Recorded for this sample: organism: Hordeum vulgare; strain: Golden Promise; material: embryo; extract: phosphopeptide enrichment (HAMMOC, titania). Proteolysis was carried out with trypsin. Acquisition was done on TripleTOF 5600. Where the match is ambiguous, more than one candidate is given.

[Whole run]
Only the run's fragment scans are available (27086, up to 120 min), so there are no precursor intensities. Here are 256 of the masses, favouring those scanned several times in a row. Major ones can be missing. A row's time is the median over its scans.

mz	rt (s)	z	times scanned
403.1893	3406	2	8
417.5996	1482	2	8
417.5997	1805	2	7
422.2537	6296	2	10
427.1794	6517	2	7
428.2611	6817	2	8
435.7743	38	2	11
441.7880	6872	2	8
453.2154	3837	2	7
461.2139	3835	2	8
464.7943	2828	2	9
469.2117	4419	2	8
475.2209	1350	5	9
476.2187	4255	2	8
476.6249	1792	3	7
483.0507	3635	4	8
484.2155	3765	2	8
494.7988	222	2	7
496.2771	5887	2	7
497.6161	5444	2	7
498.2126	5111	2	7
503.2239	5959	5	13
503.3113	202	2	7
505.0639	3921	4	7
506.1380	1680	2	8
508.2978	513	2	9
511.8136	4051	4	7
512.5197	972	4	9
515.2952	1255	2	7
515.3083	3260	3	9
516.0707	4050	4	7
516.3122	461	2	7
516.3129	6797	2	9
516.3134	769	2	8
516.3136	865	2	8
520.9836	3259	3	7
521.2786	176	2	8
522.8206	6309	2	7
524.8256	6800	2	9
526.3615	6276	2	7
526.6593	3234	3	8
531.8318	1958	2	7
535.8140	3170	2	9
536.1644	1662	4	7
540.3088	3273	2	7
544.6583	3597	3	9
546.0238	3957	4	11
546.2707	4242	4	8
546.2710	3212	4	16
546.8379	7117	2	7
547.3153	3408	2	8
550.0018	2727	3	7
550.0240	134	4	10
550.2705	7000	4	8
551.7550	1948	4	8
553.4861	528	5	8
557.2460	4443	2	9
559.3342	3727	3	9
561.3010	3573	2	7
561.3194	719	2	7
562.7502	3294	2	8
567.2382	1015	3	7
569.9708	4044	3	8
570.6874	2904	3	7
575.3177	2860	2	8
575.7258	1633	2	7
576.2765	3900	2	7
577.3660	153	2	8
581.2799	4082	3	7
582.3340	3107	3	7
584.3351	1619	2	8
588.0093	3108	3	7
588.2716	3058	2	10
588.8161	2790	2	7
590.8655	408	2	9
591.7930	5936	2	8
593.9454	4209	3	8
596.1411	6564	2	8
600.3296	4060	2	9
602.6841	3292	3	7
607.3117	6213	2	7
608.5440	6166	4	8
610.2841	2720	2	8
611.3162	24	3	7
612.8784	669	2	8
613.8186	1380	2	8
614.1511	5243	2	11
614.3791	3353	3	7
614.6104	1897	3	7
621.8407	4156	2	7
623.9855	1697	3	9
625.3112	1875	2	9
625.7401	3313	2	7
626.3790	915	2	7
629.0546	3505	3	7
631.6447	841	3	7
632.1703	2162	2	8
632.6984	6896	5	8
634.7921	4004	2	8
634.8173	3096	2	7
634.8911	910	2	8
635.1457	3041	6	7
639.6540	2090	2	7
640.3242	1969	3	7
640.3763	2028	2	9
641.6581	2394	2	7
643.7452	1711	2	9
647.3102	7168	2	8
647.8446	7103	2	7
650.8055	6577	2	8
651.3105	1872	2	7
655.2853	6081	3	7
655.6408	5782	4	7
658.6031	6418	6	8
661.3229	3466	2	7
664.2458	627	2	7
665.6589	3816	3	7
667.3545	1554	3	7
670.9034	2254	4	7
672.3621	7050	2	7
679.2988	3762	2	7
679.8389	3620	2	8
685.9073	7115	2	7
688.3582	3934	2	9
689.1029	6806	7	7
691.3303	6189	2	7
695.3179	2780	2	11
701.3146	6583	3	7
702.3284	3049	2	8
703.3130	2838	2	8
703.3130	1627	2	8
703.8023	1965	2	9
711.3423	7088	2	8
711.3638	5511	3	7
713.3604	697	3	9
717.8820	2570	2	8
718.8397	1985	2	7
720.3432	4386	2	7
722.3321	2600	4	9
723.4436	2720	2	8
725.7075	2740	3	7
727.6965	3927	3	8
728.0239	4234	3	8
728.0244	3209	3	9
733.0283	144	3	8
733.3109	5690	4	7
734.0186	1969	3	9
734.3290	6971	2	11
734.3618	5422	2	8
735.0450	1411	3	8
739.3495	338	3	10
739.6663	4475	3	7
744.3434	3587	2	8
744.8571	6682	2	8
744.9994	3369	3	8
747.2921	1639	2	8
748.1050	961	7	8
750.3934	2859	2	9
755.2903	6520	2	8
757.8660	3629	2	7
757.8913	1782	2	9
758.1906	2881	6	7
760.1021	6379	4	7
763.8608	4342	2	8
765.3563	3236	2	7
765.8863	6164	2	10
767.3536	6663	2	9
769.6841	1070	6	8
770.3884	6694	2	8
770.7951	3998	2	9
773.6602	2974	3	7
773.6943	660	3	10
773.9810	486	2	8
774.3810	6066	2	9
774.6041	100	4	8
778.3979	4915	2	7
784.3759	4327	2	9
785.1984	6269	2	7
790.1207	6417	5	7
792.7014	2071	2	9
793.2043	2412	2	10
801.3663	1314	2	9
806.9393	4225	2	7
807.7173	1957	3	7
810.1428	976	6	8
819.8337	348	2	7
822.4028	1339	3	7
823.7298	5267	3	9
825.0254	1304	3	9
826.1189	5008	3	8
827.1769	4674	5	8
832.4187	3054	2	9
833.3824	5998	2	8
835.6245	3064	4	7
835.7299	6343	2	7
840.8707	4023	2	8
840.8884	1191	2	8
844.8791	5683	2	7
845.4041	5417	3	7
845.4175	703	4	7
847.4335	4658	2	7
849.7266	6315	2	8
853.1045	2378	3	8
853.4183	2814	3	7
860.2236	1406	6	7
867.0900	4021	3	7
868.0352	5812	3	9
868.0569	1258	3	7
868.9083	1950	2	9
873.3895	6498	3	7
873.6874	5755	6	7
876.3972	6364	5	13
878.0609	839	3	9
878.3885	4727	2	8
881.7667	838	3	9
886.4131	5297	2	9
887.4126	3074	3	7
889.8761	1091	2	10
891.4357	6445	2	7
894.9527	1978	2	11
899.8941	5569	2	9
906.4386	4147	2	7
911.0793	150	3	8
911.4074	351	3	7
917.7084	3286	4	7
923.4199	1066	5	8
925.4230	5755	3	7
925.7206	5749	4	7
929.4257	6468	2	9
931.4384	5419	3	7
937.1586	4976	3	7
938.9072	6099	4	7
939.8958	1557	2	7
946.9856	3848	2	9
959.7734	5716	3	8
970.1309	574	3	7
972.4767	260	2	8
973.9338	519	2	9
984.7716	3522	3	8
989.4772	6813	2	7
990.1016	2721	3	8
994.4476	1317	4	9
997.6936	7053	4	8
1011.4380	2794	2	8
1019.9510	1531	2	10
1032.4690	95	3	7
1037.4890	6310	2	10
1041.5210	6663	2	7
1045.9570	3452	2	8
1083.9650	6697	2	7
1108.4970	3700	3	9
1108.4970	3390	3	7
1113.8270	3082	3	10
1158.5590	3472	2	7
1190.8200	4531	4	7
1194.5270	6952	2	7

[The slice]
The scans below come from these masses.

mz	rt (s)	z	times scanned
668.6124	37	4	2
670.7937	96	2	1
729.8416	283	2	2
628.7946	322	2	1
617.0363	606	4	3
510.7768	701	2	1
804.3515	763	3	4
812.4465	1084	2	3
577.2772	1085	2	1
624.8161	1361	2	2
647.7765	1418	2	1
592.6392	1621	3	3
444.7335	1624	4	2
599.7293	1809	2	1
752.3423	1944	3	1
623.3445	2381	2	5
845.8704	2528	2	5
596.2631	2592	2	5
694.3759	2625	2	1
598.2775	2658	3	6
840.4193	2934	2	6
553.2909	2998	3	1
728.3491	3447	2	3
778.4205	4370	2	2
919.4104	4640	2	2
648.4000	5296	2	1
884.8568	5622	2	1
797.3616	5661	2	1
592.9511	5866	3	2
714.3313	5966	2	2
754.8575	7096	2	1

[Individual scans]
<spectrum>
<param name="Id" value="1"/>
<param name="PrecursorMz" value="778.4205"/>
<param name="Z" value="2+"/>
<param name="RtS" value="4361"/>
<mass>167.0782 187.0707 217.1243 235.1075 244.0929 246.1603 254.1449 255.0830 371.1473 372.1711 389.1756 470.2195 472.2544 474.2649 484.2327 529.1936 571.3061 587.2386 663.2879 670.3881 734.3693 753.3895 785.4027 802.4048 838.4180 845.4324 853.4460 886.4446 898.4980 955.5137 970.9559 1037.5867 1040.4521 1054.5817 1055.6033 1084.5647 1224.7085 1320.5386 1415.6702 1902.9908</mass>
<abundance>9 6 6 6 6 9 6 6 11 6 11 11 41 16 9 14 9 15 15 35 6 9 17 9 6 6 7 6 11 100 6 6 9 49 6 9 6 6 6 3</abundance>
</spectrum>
Leading candidate: ETTGIVGLDVVPEAR (99%)
Ions assigned:
246.16 → y2
472.25 → y4
670.39 → y6
785.40 → y7
898.50 → y8
955.51 → y9
1054.58 → y10
1224.71 → y12
886.44 → b9
484.23 → b5-18

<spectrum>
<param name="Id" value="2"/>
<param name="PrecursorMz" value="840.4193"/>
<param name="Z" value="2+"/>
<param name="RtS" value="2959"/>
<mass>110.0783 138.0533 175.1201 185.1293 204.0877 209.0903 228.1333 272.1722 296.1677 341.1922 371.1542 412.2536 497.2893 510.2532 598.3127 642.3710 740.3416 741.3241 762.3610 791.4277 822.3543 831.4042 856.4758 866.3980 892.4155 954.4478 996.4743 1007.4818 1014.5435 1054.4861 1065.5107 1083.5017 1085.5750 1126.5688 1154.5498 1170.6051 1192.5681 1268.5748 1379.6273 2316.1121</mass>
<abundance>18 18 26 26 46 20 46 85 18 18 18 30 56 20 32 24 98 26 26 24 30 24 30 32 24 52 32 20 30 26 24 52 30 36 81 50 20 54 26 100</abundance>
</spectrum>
Leading candidate: IAVQNAETLSLTS[+79.9663]PR (95%)
Ions assigned:
175.12 → y1
272.17 → y2
740.34 → y6
954.45 → y8
1083.50 → y9
1154.55 → y10
1268.57 → y11
185.13 → b2
412.25 → b4
341.19 → y3-98
856.48 → y8-98
1065.51 → y9-18
1170.61 → y11-98
1379.63 → y12-17
791.43 → parent-98^2
831.40 → parent-18^2
228.13 → VQ internal

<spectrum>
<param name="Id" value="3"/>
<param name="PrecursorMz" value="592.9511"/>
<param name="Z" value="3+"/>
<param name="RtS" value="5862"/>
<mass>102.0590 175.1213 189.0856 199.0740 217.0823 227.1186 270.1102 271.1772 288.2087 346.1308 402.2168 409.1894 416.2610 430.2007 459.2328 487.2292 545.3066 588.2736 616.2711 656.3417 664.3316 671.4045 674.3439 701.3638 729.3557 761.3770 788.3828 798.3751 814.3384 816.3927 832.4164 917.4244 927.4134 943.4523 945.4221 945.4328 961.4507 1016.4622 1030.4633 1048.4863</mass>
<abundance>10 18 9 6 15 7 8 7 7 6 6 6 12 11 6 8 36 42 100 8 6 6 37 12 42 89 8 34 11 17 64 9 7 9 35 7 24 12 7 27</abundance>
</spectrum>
Leading candidate: SRGEGEISEASEEQIR (99%)
Ions assigned:
175.12 → y1
288.21 → y2
416.26 → y3
545.31 → y4
674.34 → y5
761.38 → y6
832.42 → y7
961.45 → y8
1048.49 → y9
430.20 → b4
487.23 → b5
616.27 → b6
729.36 → b7
816.39 → b8
945.42 → b9
1016.46 → b10
271.18 → y2-17
656.34 → y5-18
943.45 → y8-18
1030.46 → y9-18
798.38 → b8-18
927.41 → b9-18
459.23 → a5
588.27 → a6
189.09 → SE-28 internal
217.08 → SE internal

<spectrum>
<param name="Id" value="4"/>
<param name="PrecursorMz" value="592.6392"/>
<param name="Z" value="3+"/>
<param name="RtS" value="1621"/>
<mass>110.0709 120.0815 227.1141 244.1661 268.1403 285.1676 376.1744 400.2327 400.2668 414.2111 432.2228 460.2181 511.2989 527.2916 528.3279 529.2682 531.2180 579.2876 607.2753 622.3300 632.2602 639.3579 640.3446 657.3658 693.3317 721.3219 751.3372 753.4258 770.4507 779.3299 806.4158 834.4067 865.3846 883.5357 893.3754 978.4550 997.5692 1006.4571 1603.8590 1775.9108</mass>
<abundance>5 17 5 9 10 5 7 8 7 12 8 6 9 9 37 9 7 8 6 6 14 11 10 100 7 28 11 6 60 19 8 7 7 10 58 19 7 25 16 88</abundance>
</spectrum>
Leading candidate: GDSRDTFNLLEQRPK (99%)
Ions assigned:
244.17 → y2
400.27 → y3
528.33 → y4
657.37 → y5
770.45 → y6
883.54 → y7
997.57 → y8
1603.86 → y13
531.22 → b5
632.26 → b6
779.33 → b7
893.38 → b8
1006.46 → b9
511.30 → y4-17
639.36 → y5-18
640.34 → y5-17
753.43 → y6-17
751.34 → a7
865.38 → a8
1775.91 → parent
285.17 → QR internal
414.21 → EQR internal
460.22 → SRDT internal
527.29 → LEQR internal
120.08 → imm F

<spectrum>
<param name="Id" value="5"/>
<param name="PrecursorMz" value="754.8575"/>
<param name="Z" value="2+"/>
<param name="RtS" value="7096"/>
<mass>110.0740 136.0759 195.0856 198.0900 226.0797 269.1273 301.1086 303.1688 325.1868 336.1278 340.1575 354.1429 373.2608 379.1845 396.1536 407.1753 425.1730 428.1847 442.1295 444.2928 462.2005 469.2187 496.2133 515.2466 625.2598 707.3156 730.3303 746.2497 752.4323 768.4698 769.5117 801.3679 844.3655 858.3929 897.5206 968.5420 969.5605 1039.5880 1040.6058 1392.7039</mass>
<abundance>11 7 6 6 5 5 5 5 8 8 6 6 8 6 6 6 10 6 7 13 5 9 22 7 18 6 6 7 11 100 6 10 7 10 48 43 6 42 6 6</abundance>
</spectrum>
Leading candidate: S[+79.9663]SSGAAAEPQVAVVR (40%); alternatively SSS[+79.9663]GAAAEPQVAVVR (30%); alternatively SS[+79.9663]SGAAAEPQVAVVR (25%)
Ions assigned (best match):
373.26 → y3
444.29 → y4
768.47 → y7
897.52 → y8
968.54 → y9
1039.59 → y10
301.11 → b4-98
325.19 → PQV internal

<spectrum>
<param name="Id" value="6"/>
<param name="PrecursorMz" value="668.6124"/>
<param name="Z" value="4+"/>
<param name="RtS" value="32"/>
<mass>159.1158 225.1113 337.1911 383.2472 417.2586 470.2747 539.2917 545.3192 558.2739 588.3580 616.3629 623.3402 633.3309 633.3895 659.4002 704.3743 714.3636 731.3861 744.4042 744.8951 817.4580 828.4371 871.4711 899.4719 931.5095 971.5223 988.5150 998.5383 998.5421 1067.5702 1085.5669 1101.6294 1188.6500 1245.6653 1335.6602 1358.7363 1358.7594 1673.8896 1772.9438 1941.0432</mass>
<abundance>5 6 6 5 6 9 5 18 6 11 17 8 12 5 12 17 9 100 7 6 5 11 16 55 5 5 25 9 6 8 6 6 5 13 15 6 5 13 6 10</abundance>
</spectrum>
Leading candidate: RFLAGADPAVSVELGSLGNLAYSHVK (99%)
Ions assigned:
383.25 → y3
470.27 → y4
633.33 → y5
704.37 → y6
817.46 → y7
931.51 → y8
988.52 → y9
1188.65 → y11
1245.67 → y12
623.34 → y12^2
1358.74 → y13
744.40 → y14^2
1673.89 → y16
1772.94 → y17
1941.04 → y19
417.26 → b3
545.32 → b5
616.36 → b6
731.39 → b7
828.44 → b8
899.47 → b9
998.54 → b10
1085.57 → b11
714.36 → b7-17
1067.57 → b11-18

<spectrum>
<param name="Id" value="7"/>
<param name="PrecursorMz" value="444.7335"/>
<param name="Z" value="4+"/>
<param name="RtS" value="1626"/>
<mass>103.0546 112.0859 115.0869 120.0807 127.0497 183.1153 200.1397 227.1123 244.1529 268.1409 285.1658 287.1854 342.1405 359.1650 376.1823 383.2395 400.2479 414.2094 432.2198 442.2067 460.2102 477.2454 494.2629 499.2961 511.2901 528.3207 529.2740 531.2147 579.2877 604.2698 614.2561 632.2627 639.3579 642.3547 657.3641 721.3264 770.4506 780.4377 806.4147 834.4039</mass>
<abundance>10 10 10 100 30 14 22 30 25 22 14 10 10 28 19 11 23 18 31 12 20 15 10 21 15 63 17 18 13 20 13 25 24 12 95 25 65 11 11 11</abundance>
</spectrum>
The same neutral mass as scan 4, at another charge and at about the same time. Recurring here: scan 4's b5, b6, y4, y5 and y6.
Leading candidate: GDSRDTFNLLEQRPK (90%)
Ions assigned:
528.32 → y4
657.36 → y5
770.45 → y6
499.30 → y8^2
531.21 → b5
632.26 → b6
383.24 → y3-17
511.29 → y4-17
639.36 → y5-18
614.26 → b6-18
604.27 → a6
285.17 → QR internal
359.17 → DSR internal
414.21 → EQR internal
112.09 → imm R-17
120.08 → imm F

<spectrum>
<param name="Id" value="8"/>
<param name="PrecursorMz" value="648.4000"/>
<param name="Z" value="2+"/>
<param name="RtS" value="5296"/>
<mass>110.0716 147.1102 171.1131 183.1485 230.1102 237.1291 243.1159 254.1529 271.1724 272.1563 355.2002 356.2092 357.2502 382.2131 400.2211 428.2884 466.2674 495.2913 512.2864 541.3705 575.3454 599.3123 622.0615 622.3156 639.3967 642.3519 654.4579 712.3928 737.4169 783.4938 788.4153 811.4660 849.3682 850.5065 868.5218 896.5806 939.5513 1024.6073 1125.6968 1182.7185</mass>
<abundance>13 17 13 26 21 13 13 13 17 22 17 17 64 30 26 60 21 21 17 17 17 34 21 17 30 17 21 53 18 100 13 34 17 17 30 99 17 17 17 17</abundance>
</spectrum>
Leading candidate: LGTQLEILAPIK (99%)
Ions assigned:
147.11 → y1
357.25 → y3
428.29 → y4
541.37 → y5
654.46 → y6
783.49 → y7
896.58 → y8
1125.70 → y10
1182.72 → y11
171.11 → b2
272.16 → b3
400.22 → b4
642.35 → b6
868.52 → b8
939.55 → b9
254.15 → b3-18
382.21 → b4-18
495.29 → b5-18
737.42 → b7-18
850.51 → b8-18
639.40 → parent-18^2

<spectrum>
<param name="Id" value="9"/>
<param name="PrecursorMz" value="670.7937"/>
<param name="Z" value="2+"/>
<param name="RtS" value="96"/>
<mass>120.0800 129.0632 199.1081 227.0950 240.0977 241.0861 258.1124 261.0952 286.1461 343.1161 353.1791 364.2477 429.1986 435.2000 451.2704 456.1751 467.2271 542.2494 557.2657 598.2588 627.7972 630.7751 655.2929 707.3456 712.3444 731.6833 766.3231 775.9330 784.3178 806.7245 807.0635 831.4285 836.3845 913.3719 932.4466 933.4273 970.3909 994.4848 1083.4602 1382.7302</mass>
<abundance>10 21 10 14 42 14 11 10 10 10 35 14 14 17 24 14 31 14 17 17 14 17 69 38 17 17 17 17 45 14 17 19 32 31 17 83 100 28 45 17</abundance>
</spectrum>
Leading candidate: EQLGEEGYREM (99%)
Ions assigned:
435.20 → y3
598.26 → y4
655.29 → y5
784.32 → y6
913.37 → y7
970.39 → y8
1083.46 → y9
542.25 → y9^2
258.11 → b2
557.27 → b5
261.10 → y2-18
766.32 → y6-18
240.10 → b2-18
241.09 → b2-17
353.18 → b3-18
429.20 → LGEE internal

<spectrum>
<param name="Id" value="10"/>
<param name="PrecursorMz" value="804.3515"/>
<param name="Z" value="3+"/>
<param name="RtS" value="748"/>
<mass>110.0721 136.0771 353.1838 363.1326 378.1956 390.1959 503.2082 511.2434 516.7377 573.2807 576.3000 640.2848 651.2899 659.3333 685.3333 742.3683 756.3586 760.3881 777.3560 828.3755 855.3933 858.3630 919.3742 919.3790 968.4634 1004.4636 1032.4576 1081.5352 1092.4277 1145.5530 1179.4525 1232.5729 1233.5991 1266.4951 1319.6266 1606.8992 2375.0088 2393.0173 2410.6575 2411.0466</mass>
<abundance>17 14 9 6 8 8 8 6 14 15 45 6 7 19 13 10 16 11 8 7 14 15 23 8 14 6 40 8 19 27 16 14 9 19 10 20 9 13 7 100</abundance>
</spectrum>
Leading candidate: M[+15.9949]EEERVELLSSSM[+15.9949]TT[+79.9663]PTSSGK (95%)
Ions assigned:
378.20 → y4
576.30 → y6
858.36 → y8
503.21 → y9^2
1092.43 → y10
1179.45 → y11
1266.50 → y12
919.38 → b7
1032.46 → b8
516.74 → b8^2
1145.55 → b9
573.28 → b9^2
1232.57 → b10
1319.63 → b11
777.36 → b13^2
659.33 → y7-98
760.39 → y8-98
2411.05 → parent

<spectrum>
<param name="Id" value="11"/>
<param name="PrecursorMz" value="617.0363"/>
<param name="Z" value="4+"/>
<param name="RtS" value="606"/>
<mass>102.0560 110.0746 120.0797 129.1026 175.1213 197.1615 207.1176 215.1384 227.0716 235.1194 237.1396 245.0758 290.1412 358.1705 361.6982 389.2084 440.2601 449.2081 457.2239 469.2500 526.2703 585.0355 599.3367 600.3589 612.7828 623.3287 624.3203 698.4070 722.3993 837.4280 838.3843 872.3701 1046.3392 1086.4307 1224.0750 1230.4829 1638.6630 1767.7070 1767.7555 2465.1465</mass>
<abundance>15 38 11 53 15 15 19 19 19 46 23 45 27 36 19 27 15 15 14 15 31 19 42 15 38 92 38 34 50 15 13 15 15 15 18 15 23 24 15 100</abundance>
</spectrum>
Leading candidate: KLEDIVPSSHNC[+305.0682]DVPHVDR (85%); alternatively none of these (15%)
Ions assigned:
175.12 → y1
290.14 → y2
389.21 → y3
526.27 → y4
623.33 → y5
722.40 → y6
361.70 → y6^2
837.43 → y7
1767.71 → y13
599.34 → b5
698.41 → b6
872.37 → b13^2
235.12 → b4-17^2
612.78 → parent-17^4
245.08 → ED internal
457.22 → EDIV internal
102.06 → imm E

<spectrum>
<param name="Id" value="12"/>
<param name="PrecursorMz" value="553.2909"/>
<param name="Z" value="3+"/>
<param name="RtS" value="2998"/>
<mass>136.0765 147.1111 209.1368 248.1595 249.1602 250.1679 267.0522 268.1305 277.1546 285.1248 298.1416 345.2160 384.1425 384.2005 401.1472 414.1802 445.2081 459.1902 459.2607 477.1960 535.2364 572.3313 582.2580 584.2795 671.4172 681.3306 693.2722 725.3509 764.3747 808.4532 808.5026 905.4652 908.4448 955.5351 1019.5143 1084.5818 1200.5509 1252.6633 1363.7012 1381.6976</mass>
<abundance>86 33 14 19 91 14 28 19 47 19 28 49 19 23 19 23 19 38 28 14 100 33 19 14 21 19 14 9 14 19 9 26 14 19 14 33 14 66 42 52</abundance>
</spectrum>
Leading candidate: LYEPAEFHVINPTK (99%)
Ions assigned:
147.11 → y1
248.16 → y2
345.22 → y3
459.26 → y4
572.33 → y5
671.42 → y6
808.45 → y7
955.54 → y8
1084.58 → y9
1252.66 → y11
1381.70 → y12
277.15 → b2
1363.70 → y12-18
764.37 → y13-17^2
249.16 → a2
298.14 → EPA internal
384.20 → FHV internal
445.21 → PAEF internal
681.33 → PAEFHV internal
136.08 → imm Y

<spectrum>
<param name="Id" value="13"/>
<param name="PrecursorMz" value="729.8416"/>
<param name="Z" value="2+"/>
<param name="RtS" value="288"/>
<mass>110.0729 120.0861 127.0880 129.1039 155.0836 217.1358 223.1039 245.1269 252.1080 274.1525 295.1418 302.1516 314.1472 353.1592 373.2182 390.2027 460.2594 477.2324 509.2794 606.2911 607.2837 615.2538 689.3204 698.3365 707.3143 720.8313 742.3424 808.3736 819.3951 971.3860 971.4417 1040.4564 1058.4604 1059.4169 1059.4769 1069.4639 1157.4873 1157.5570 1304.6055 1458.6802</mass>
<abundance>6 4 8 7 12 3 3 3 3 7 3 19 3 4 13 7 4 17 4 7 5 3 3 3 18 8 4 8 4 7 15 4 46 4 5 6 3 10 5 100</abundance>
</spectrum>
Leading candidate: GPFVSYTTESGGKE (99%)
Ions assigned:
390.20 → y4
477.23 → y5
707.31 → y7
808.37 → y8
971.44 → y9
1058.46 → y10
1304.61 → y12
155.08 → b2
302.15 → b3
1069.46 → b10
689.32 → y7-18
1040.46 → y10-18
127.09 → a2
274.15 → a3
720.83 → parent-18^2
1458.68 → parent

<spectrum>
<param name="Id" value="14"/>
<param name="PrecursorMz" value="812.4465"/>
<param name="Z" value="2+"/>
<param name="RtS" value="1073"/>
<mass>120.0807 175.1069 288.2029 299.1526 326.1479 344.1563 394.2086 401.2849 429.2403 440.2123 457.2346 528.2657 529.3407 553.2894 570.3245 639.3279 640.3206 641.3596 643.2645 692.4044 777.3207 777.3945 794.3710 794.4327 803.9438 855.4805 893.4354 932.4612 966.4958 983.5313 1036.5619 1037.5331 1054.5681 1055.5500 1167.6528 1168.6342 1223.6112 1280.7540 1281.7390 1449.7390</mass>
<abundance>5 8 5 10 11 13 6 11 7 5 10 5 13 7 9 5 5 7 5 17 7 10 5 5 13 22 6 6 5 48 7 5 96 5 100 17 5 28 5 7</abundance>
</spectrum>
Leading candidate: GASQIIAQYYQLIR (99%)
Ions assigned:
288.20 → y2
401.28 → y3
529.34 → y4
692.40 → y5
855.48 → y6
983.53 → y7
1054.57 → y8
1167.65 → y9
1280.75 → y10
344.16 → b4
457.23 → b5
570.32 → b6
641.36 → b7
1223.61 → b11
966.50 → y7-17
1037.53 → y8-17
326.15 → b4-18
440.21 → b5-17
553.29 → b6-17
803.94 → parent-17^2

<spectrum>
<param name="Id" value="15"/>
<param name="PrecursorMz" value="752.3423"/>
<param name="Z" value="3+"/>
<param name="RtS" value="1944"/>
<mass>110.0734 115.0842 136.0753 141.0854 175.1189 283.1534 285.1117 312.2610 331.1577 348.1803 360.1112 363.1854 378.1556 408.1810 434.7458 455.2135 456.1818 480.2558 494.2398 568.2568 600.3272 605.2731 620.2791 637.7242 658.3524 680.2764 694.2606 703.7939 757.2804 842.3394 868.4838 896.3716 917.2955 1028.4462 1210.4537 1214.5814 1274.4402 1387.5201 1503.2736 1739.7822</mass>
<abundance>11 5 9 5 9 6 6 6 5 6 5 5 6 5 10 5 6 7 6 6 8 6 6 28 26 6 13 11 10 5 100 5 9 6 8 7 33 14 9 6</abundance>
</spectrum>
Leading candidate: HM[+15.9949]IEDDC[+57.0215]ADNGIPLPNVNSK (90%)
Ions assigned:
658.35 → y6
868.48 → y8
434.75 → y8^2
757.28 → b6
917.30 → b7
1274.44 → b11
637.72 → b11^2
1387.52 → b12
694.26 → b12^2
331.16 → y3-17
896.37 → b16-17^2
110.07 → imm H

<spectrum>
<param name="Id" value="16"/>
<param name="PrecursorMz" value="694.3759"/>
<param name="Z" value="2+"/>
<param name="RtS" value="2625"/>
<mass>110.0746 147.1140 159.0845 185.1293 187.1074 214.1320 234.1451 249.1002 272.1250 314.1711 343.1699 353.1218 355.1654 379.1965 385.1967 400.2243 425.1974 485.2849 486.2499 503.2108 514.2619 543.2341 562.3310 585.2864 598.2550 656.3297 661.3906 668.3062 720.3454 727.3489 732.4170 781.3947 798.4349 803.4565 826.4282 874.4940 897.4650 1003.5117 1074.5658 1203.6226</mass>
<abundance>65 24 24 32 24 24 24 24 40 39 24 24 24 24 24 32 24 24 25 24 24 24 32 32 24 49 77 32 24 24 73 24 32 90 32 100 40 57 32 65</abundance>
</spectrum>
Leading candidate: LAEAEAAAVASAVSK (99%)
Ions assigned:
147.11 → y1
234.15 → y2
661.39 → y7
732.42 → y8
803.46 → y9
874.49 → y10
1074.57 → y12
1203.62 → y13
185.13 → b2
314.17 → b3
585.29 → b6
656.33 → b7
727.35 → b8
826.43 → b9
897.47 → b10
798.43 → a9
187.11 → VS internal
272.13 → AEA internal

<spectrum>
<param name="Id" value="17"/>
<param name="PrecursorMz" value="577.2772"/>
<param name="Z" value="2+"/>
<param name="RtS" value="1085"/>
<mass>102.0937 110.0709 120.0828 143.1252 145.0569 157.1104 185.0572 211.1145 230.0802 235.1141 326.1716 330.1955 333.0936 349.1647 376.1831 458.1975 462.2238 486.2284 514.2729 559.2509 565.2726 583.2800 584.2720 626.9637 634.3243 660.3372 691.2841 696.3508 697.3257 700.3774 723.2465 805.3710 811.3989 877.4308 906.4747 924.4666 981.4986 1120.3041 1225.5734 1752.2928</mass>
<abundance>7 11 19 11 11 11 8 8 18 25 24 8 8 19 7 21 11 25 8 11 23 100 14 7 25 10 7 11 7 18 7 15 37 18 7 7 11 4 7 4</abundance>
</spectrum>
Leading candidate: DGGLDIPHSDK (99%)
Ions assigned:
486.23 → y4
583.28 → y5
811.40 → y7
924.47 → y8
981.50 → y9
230.08 → b3
805.37 → b8
565.27 → y5-18
906.47 → y8-18
326.17 → DIP internal
110.07 → imm H

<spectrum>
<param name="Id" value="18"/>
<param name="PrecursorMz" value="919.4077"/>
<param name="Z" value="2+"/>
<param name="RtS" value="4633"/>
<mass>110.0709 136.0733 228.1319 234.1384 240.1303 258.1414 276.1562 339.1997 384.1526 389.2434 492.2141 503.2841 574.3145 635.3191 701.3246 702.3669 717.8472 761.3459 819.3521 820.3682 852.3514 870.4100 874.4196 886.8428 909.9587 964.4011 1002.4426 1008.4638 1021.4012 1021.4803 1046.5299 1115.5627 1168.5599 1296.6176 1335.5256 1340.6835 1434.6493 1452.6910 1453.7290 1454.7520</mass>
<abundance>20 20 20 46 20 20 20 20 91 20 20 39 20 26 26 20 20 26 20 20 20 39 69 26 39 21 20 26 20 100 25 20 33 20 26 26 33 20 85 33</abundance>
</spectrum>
Leading candidate: SISS[+79.9663]SQFFGDQANLEK (35%); alternatively S[+79.9663]ISSSQFFGDQANLEK (25%); alternatively SISSS[+79.9663]QFFGDQANLEK (20%); alternatively SIS[+79.9663]SSQFFGDQANLEK (15%)
Ions assigned (best match):
276.16 → y2
389.24 → y3
503.28 → y4
574.31 → y5
702.37 → y6
874.42 → y8
1021.48 → y9
1168.56 → y10
1296.62 → y11
819.35 → y14^2
1021.40 → b9
1335.53 → b12
258.14 → y2-18
1452.69 → y13-98
870.41 → parent-98^2

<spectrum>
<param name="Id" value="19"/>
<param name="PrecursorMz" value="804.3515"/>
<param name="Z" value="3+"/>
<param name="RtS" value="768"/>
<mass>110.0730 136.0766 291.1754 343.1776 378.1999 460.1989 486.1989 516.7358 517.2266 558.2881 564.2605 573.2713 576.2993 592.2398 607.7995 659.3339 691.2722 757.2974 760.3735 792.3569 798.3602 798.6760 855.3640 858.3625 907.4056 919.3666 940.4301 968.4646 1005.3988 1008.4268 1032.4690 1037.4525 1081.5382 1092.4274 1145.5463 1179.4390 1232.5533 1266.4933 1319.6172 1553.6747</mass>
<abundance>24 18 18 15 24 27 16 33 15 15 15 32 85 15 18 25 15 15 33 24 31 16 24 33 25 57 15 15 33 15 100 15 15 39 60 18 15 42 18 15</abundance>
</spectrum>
Same precursor as scan 10 and at about the same time. The peaks in common include scan 10's b9, b9^2, b11, y4, y6, y8, y10 and y12.
Leading candidate: M[+15.9949]EEERVELLSSSM[+15.9949]TT[+79.9663]PTSSGK (95%)
Ions assigned:
378.20 → y4
576.30 → y6
858.36 → y8
1005.40 → y9
1092.43 → y10
1266.49 → y12
691.27 → b5
460.20 → b7^2
1032.47 → b8
516.74 → b8^2
1145.55 → b9
573.27 → b9^2
1319.62 → b11
1553.67 → b13
558.29 → y6-18
659.33 → y7-98
760.37 → y8-98
907.41 → y9-98
968.46 → b8-64
607.80 → b10-18^2
1008.43 → b17-18^2
798.36 → parent-18^3
798.68 → parent-17^3

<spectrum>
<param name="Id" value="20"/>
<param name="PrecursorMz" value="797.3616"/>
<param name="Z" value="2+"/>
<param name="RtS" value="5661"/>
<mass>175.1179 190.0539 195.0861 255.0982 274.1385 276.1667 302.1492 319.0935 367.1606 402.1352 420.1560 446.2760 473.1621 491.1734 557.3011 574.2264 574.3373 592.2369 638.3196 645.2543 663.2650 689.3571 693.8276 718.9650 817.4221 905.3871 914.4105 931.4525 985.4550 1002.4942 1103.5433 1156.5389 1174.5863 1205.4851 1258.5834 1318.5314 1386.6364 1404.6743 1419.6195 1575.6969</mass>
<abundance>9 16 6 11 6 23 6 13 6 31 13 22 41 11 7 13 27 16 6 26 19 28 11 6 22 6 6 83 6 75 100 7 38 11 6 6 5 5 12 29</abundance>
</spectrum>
Leading candidate: [+42.0106]-M[+15.9949]ETATANQDQGLTR (99%)
Ions assigned:
175.12 → y1
276.17 → y2
446.28 → y4
574.34 → y5
689.36 → y6
817.42 → y7
931.45 → y8
1002.49 → y9
1103.54 → y10
1174.59 → y11
638.32 → y12^2
1404.67 → y13
190.05 → b1
319.09 → b2
491.17 → b4
592.24 → b5
663.27 → b6
1205.49 → b11
1419.62 → b13
557.30 → y5-17
985.46 → y9-17
1258.58 → y12-17
1386.64 → y13-18
693.83 → y13-18^2
255.10 → b2-64
402.14 → b3-18
473.16 → b4-18
574.23 → b5-18
645.25 → b6-18
274.14 → TAT internal

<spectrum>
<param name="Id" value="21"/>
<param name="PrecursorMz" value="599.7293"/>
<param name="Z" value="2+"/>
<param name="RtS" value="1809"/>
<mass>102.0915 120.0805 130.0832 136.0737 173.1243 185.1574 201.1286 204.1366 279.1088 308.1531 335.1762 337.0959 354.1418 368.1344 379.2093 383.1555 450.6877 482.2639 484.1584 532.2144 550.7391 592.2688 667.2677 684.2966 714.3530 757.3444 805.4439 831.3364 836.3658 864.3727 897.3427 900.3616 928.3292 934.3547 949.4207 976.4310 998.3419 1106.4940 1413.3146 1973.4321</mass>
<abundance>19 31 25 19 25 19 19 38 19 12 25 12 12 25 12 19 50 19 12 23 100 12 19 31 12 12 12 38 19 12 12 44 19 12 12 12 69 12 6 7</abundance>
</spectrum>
Leading candidate: SLS[+79.9663]M[+15.9949]DSFMGK (95%)
Ions assigned:
204.14 → y2
335.18 → y3
684.30 → y6
831.34 → y7
998.34 → y8
667.27 → y6-17
900.36 → y8-98
450.69 → y8-98^2
532.21 → b5-98
897.34 → b8-98
550.74 → parent-98^2
120.08 → imm F

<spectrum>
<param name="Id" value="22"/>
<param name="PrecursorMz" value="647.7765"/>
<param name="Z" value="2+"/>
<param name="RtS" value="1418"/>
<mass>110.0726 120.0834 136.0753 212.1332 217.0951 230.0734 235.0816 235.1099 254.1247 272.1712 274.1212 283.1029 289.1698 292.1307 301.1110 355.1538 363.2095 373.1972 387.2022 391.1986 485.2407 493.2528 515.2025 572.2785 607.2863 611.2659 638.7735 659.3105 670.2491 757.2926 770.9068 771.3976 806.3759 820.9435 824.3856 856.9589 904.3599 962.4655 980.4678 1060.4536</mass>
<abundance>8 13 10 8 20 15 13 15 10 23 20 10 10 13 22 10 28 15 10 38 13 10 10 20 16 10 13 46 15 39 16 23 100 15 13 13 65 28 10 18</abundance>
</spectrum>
Leading candidate: FSGVFSSSGS[+79.9663]PR (90%); alternatively FSGVFSSS[+79.9663]GSPR (10%)
Ions assigned (best match):
272.17 → y2
670.25 → y6
757.29 → y7
904.36 → y8
1060.45 → y10
235.11 → b2
292.13 → b3
391.20 → b4
485.24 → y5-98
572.28 → y6-98
659.31 → y7-98
806.38 → y8-98
962.47 → y10-98
217.10 → b2-18
274.12 → b3-18
607.29 → b6-18
638.77 → parent-18^2
120.08 → imm F

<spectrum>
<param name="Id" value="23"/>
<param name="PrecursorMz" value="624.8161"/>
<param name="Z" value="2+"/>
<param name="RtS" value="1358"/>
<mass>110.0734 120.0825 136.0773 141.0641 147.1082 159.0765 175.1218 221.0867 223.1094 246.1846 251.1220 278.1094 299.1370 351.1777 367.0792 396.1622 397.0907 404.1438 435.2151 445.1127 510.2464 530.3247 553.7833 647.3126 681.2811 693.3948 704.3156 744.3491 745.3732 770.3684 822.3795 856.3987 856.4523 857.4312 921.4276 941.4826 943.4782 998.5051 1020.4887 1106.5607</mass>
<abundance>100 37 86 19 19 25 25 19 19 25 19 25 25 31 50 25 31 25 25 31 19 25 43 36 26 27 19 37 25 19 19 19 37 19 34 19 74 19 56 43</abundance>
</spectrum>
Leading candidate: AAYSYYNVAVK (90%)
Ions assigned:
246.18 → y2
530.32 → y5
693.39 → y6
856.45 → y7
943.48 → y8
1106.56 → y9
553.78 → y9^2
136.08 → imm Y

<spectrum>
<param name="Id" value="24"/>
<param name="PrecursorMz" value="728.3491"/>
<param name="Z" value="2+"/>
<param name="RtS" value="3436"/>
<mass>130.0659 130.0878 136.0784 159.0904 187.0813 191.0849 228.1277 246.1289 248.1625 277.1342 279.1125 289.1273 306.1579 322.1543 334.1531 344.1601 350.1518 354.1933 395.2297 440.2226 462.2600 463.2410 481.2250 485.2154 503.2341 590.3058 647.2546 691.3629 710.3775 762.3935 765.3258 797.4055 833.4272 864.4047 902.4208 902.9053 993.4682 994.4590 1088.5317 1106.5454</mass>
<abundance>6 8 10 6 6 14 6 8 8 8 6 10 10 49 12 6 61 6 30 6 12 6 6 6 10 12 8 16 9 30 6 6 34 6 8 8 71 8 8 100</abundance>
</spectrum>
Leading candidate: YWLC[+57.0215]AATQDSIK (99%)
Ions assigned:
462.26 → y4
590.31 → y5
691.36 → y6
762.39 → y7
833.43 → y8
993.47 → y9
1106.55 → y10
350.15 → b2
463.24 → b3
765.33 → b6
994.46 → b8
130.09 → y1-17
1088.53 → y10-18
322.15 → a2
136.08 → imm Y
159.09 → imm W

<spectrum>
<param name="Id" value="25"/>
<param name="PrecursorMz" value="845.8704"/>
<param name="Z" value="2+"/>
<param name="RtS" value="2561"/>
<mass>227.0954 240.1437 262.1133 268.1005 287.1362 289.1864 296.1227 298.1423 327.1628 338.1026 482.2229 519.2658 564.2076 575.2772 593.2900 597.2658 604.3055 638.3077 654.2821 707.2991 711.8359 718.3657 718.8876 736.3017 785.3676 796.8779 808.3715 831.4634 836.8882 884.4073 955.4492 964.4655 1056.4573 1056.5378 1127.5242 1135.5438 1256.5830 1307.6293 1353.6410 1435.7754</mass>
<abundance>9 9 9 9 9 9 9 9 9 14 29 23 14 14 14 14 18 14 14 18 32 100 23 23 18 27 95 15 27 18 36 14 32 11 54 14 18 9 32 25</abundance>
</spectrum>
Leading candidate: LGS[+79.9663]PEATFPTQYGDK (99%)
Ions assigned:
482.22 → y4
808.37 → y7
955.45 → y8
1127.52 → y10
1256.58 → y11
1353.64 → y12
564.21 → b5
736.30 → b7
711.84 → y13-98^2
638.31 → b7-98
785.37 → b8-98
796.88 → parent-98^2
298.14 → PEA internal

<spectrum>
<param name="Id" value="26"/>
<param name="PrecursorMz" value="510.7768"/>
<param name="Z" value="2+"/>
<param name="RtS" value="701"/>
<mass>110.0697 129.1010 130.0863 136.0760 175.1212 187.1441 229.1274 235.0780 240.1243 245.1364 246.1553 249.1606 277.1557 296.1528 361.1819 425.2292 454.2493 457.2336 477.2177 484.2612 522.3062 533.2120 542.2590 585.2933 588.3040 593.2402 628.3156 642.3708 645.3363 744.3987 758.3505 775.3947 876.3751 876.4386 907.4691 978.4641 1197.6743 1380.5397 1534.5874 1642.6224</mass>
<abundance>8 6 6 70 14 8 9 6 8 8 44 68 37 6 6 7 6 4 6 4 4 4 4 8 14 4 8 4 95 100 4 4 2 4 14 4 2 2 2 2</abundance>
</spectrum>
Leading candidate: LYVGNLDAR (99%)
Ions assigned:
175.12 → y1
246.16 → y2
361.18 → y3
588.30 → y5
645.34 → y6
744.40 → y7
907.47 → y8
277.16 → b2
775.39 → b7
229.13 → y2-17
457.23 → y4-17
628.32 → y6-17
642.37 → b6-18
249.16 → a2
136.08 → imm Y

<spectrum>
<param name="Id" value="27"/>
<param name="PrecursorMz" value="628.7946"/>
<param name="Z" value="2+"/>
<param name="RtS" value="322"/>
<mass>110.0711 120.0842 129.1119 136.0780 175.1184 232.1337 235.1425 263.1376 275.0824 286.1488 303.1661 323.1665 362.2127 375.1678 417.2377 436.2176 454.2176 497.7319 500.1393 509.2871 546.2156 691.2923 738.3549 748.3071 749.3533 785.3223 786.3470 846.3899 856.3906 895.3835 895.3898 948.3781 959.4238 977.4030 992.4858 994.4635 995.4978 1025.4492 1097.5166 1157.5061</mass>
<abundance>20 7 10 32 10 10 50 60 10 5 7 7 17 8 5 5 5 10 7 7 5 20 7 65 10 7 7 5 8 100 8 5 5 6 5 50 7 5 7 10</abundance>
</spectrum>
Leading candidate: VYVFGGC[+57.0215]GNAGR (99%)
Ions assigned:
175.12 → y1
691.29 → y7
748.31 → y8
895.38 → y9
994.46 → y10
497.73 → y10^2
1157.51 → y11
263.14 → b2
362.21 → b3
1025.45 → b10
286.15 → y3-17
235.14 → a2
275.08 → GGC[+57.0215] internal
129.11 → imm R
136.08 → imm Y

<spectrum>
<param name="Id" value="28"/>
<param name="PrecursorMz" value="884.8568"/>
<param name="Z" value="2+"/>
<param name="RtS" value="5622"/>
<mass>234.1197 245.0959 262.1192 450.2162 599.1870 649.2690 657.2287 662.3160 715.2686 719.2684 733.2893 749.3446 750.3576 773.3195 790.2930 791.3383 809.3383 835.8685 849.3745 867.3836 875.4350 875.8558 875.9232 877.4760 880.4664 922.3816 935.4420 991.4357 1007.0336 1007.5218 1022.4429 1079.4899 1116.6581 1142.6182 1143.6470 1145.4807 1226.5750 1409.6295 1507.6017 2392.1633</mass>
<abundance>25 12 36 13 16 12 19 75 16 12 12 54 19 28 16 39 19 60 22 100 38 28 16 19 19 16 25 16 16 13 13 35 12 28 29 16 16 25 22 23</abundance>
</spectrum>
Leading candidate: NFGGS[+79.9663]FGSWSPDM[+15.9949]VGK (90%)
Ions assigned:
662.32 → y6
749.34 → y7
935.44 → y8
1022.44 → y9
1079.49 → y10
1226.58 → y11
1507.60 → y14
262.12 → b2
1409.63 → y14-98
245.10 → b2-17
649.27 → b7-98
922.38 → b9-98
234.12 → a2
835.87 → parent-98^2
875.86 → parent-18^2

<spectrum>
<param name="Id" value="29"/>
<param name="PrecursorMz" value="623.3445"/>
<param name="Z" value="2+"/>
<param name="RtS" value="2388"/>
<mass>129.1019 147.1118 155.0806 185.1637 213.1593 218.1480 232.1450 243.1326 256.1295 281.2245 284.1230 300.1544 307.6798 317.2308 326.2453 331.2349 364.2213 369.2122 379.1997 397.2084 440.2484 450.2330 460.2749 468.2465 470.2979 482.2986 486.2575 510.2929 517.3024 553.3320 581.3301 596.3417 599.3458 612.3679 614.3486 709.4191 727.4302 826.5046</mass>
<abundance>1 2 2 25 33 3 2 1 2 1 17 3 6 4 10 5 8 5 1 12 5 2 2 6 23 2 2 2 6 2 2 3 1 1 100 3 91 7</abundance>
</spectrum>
Leading candidate: KDM[+15.9949]IKPGEIAK (75%); alternatively none of these (25%)
Ions assigned:
147.11 → y1
218.15 → y2
331.23 → y3
460.27 → y4
517.30 → y5
614.35 → y6
307.68 → y6^2
129.10 → y1-18
596.34 → y6-18
440.25 → b4-64
284.12 → PGE internal
300.15 → GEI internal
397.21 → PGEI internal
468.25 → PGEIA internal

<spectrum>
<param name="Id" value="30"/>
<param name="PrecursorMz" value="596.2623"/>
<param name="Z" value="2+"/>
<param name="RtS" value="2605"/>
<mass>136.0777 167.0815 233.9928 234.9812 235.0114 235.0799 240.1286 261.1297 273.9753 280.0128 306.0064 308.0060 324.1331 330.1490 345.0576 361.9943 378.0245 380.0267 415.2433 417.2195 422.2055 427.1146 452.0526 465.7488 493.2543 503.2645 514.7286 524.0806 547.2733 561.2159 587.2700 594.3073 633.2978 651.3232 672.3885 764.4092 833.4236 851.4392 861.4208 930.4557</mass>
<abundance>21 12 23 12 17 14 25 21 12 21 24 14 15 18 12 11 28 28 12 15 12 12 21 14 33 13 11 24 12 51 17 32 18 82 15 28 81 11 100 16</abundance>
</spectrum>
Leading candidate: YPS[+79.9663]LGTGGGFR (99%)
Ions assigned:
493.25 → y5
594.31 → y6
651.32 → y7
764.41 → y8
514.73 → y10^2
833.42 → y9-98
417.22 → y9-98^2
465.75 → y10-98^2
330.15 → b3-98
547.27 → parent-98^2
136.08 → imm Y

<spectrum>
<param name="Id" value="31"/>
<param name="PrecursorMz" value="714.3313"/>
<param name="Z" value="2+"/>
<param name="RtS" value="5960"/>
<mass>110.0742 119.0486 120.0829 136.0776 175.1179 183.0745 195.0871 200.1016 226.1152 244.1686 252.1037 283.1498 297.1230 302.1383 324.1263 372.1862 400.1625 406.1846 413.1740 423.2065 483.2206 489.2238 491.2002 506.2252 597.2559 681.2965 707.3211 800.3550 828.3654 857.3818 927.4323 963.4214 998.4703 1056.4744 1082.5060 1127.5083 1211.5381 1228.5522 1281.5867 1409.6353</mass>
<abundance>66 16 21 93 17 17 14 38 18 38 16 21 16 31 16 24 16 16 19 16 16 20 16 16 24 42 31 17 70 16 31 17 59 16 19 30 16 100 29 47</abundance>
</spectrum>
Leading candidate: AQTEAVFHDGPQQ (99%)
Ions assigned:
372.19 → y3
681.30 → y6
828.37 → y7
927.43 → y8
998.47 → y9
1127.51 → y10
1228.55 → y11
200.10 → b2
1056.47 → b10
1281.59 → b12
1211.54 → y11-17
183.07 → b2-17
483.22 → b5-18
400.16 → FHD internal
120.08 → imm F

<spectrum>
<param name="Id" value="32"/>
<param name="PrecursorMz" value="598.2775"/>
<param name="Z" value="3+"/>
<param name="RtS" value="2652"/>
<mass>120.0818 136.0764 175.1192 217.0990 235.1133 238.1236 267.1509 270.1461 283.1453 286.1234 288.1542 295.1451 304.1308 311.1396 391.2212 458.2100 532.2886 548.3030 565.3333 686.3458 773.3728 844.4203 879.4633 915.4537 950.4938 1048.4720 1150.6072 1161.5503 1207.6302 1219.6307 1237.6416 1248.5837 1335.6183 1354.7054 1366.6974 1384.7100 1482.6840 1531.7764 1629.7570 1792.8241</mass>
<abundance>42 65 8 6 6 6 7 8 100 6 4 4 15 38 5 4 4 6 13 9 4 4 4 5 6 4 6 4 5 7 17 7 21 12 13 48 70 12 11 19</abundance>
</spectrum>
Leading candidate: YFFSSLAASSS[+79.9663]PHRR (65%); alternatively YFFSSLAASS[+79.9663]SPHRR (15%); alternatively YFFSSLAAS[+79.9663]SSPHRR (15%)
Ions assigned (best match):
175.12 → y1
565.33 → y4
1048.47 → y9
1161.55 → y10
1248.58 → y11
1335.62 → y12
1482.68 → y13
1629.76 → y14
311.14 → b2
458.21 → b3
548.30 → y4-17
879.46 → y8-98
950.49 → y9-98
532.29 → y10-98^2
1150.61 → y11-98
1237.64 → y12-98
1384.71 → y13-98
1531.78 → y14-98
283.15 → a2
1792.82 → parent
267.15 → FF-28 internal
270.15 → SSL-18 internal
288.15 → SSL internal
295.15 → FF internal
391.22 → PHR internal
120.08 → imm F
136.08 → imm Y

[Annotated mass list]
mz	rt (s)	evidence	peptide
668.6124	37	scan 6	RFLAGADPAVSVELGSLGNLAYSHVK
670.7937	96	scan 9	EQLGEEGYREM
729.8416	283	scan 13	GPFVSYTTESGGKE
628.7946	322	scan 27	VYVFGGC[+57.0215]GNAGR
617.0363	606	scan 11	KLEDIVPSSHNC[+305.0682]DVPHVDR
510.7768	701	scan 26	LYVGNLDAR
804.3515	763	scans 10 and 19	M[+15.9949]EEERVELLSSSM[+15.9949]TT[+79.9663]PTSSGK
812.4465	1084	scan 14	GASQIIAQYYQLIR
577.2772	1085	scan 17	DGGLDIPHSDK
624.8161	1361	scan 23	AAYSYYNVAVK
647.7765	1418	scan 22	FSGVFSSSGS[+79.9663]PR (site uncertain)
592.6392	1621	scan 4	GDSRDTFNLLEQRPK
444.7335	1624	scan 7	GDSRDTFNLLEQRPK
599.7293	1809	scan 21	SLS[+79.9663]M[+15.9949]DSFMGK
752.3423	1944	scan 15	HM[+15.9949]IEDDC[+57.0215]ADNGIPLPNVNSK
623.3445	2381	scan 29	KDM[+15.9949]IKPGEIAK (uncertain)
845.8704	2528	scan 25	LGS[+79.9663]PEATFPTQYGDK
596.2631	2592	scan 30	YPS[+79.9663]LGTGGGFR
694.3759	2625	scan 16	LAEAEAAAVASAVSK
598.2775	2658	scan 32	YFFSSLAASSS[+79.9663]PHRR (site uncertain)
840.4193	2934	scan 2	IAVQNAETLSLTS[+79.9663]PR
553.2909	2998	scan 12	LYEPAEFHVINPTK
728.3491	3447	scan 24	YWLC[+57.0215]AATQDSIK
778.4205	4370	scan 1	ETTGIVGLDVVPEAR
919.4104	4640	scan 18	SISS[+79.9663]SQFFGDQANLEK (site uncertain)
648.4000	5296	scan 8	LGTQLEILAPIK
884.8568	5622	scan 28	NFGGS[+79.9663]FGSWSPDM[+15.9949]VGK
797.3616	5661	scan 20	[+42.0106]-M[+15.9949]ETATANQDQGLTR
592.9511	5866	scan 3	SRGEGEISEASEEQIR
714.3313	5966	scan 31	AQTEAVFHDGPQQ
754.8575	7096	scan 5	S[+79.9663]SSGAAAEPQVAVVR (site uncertain)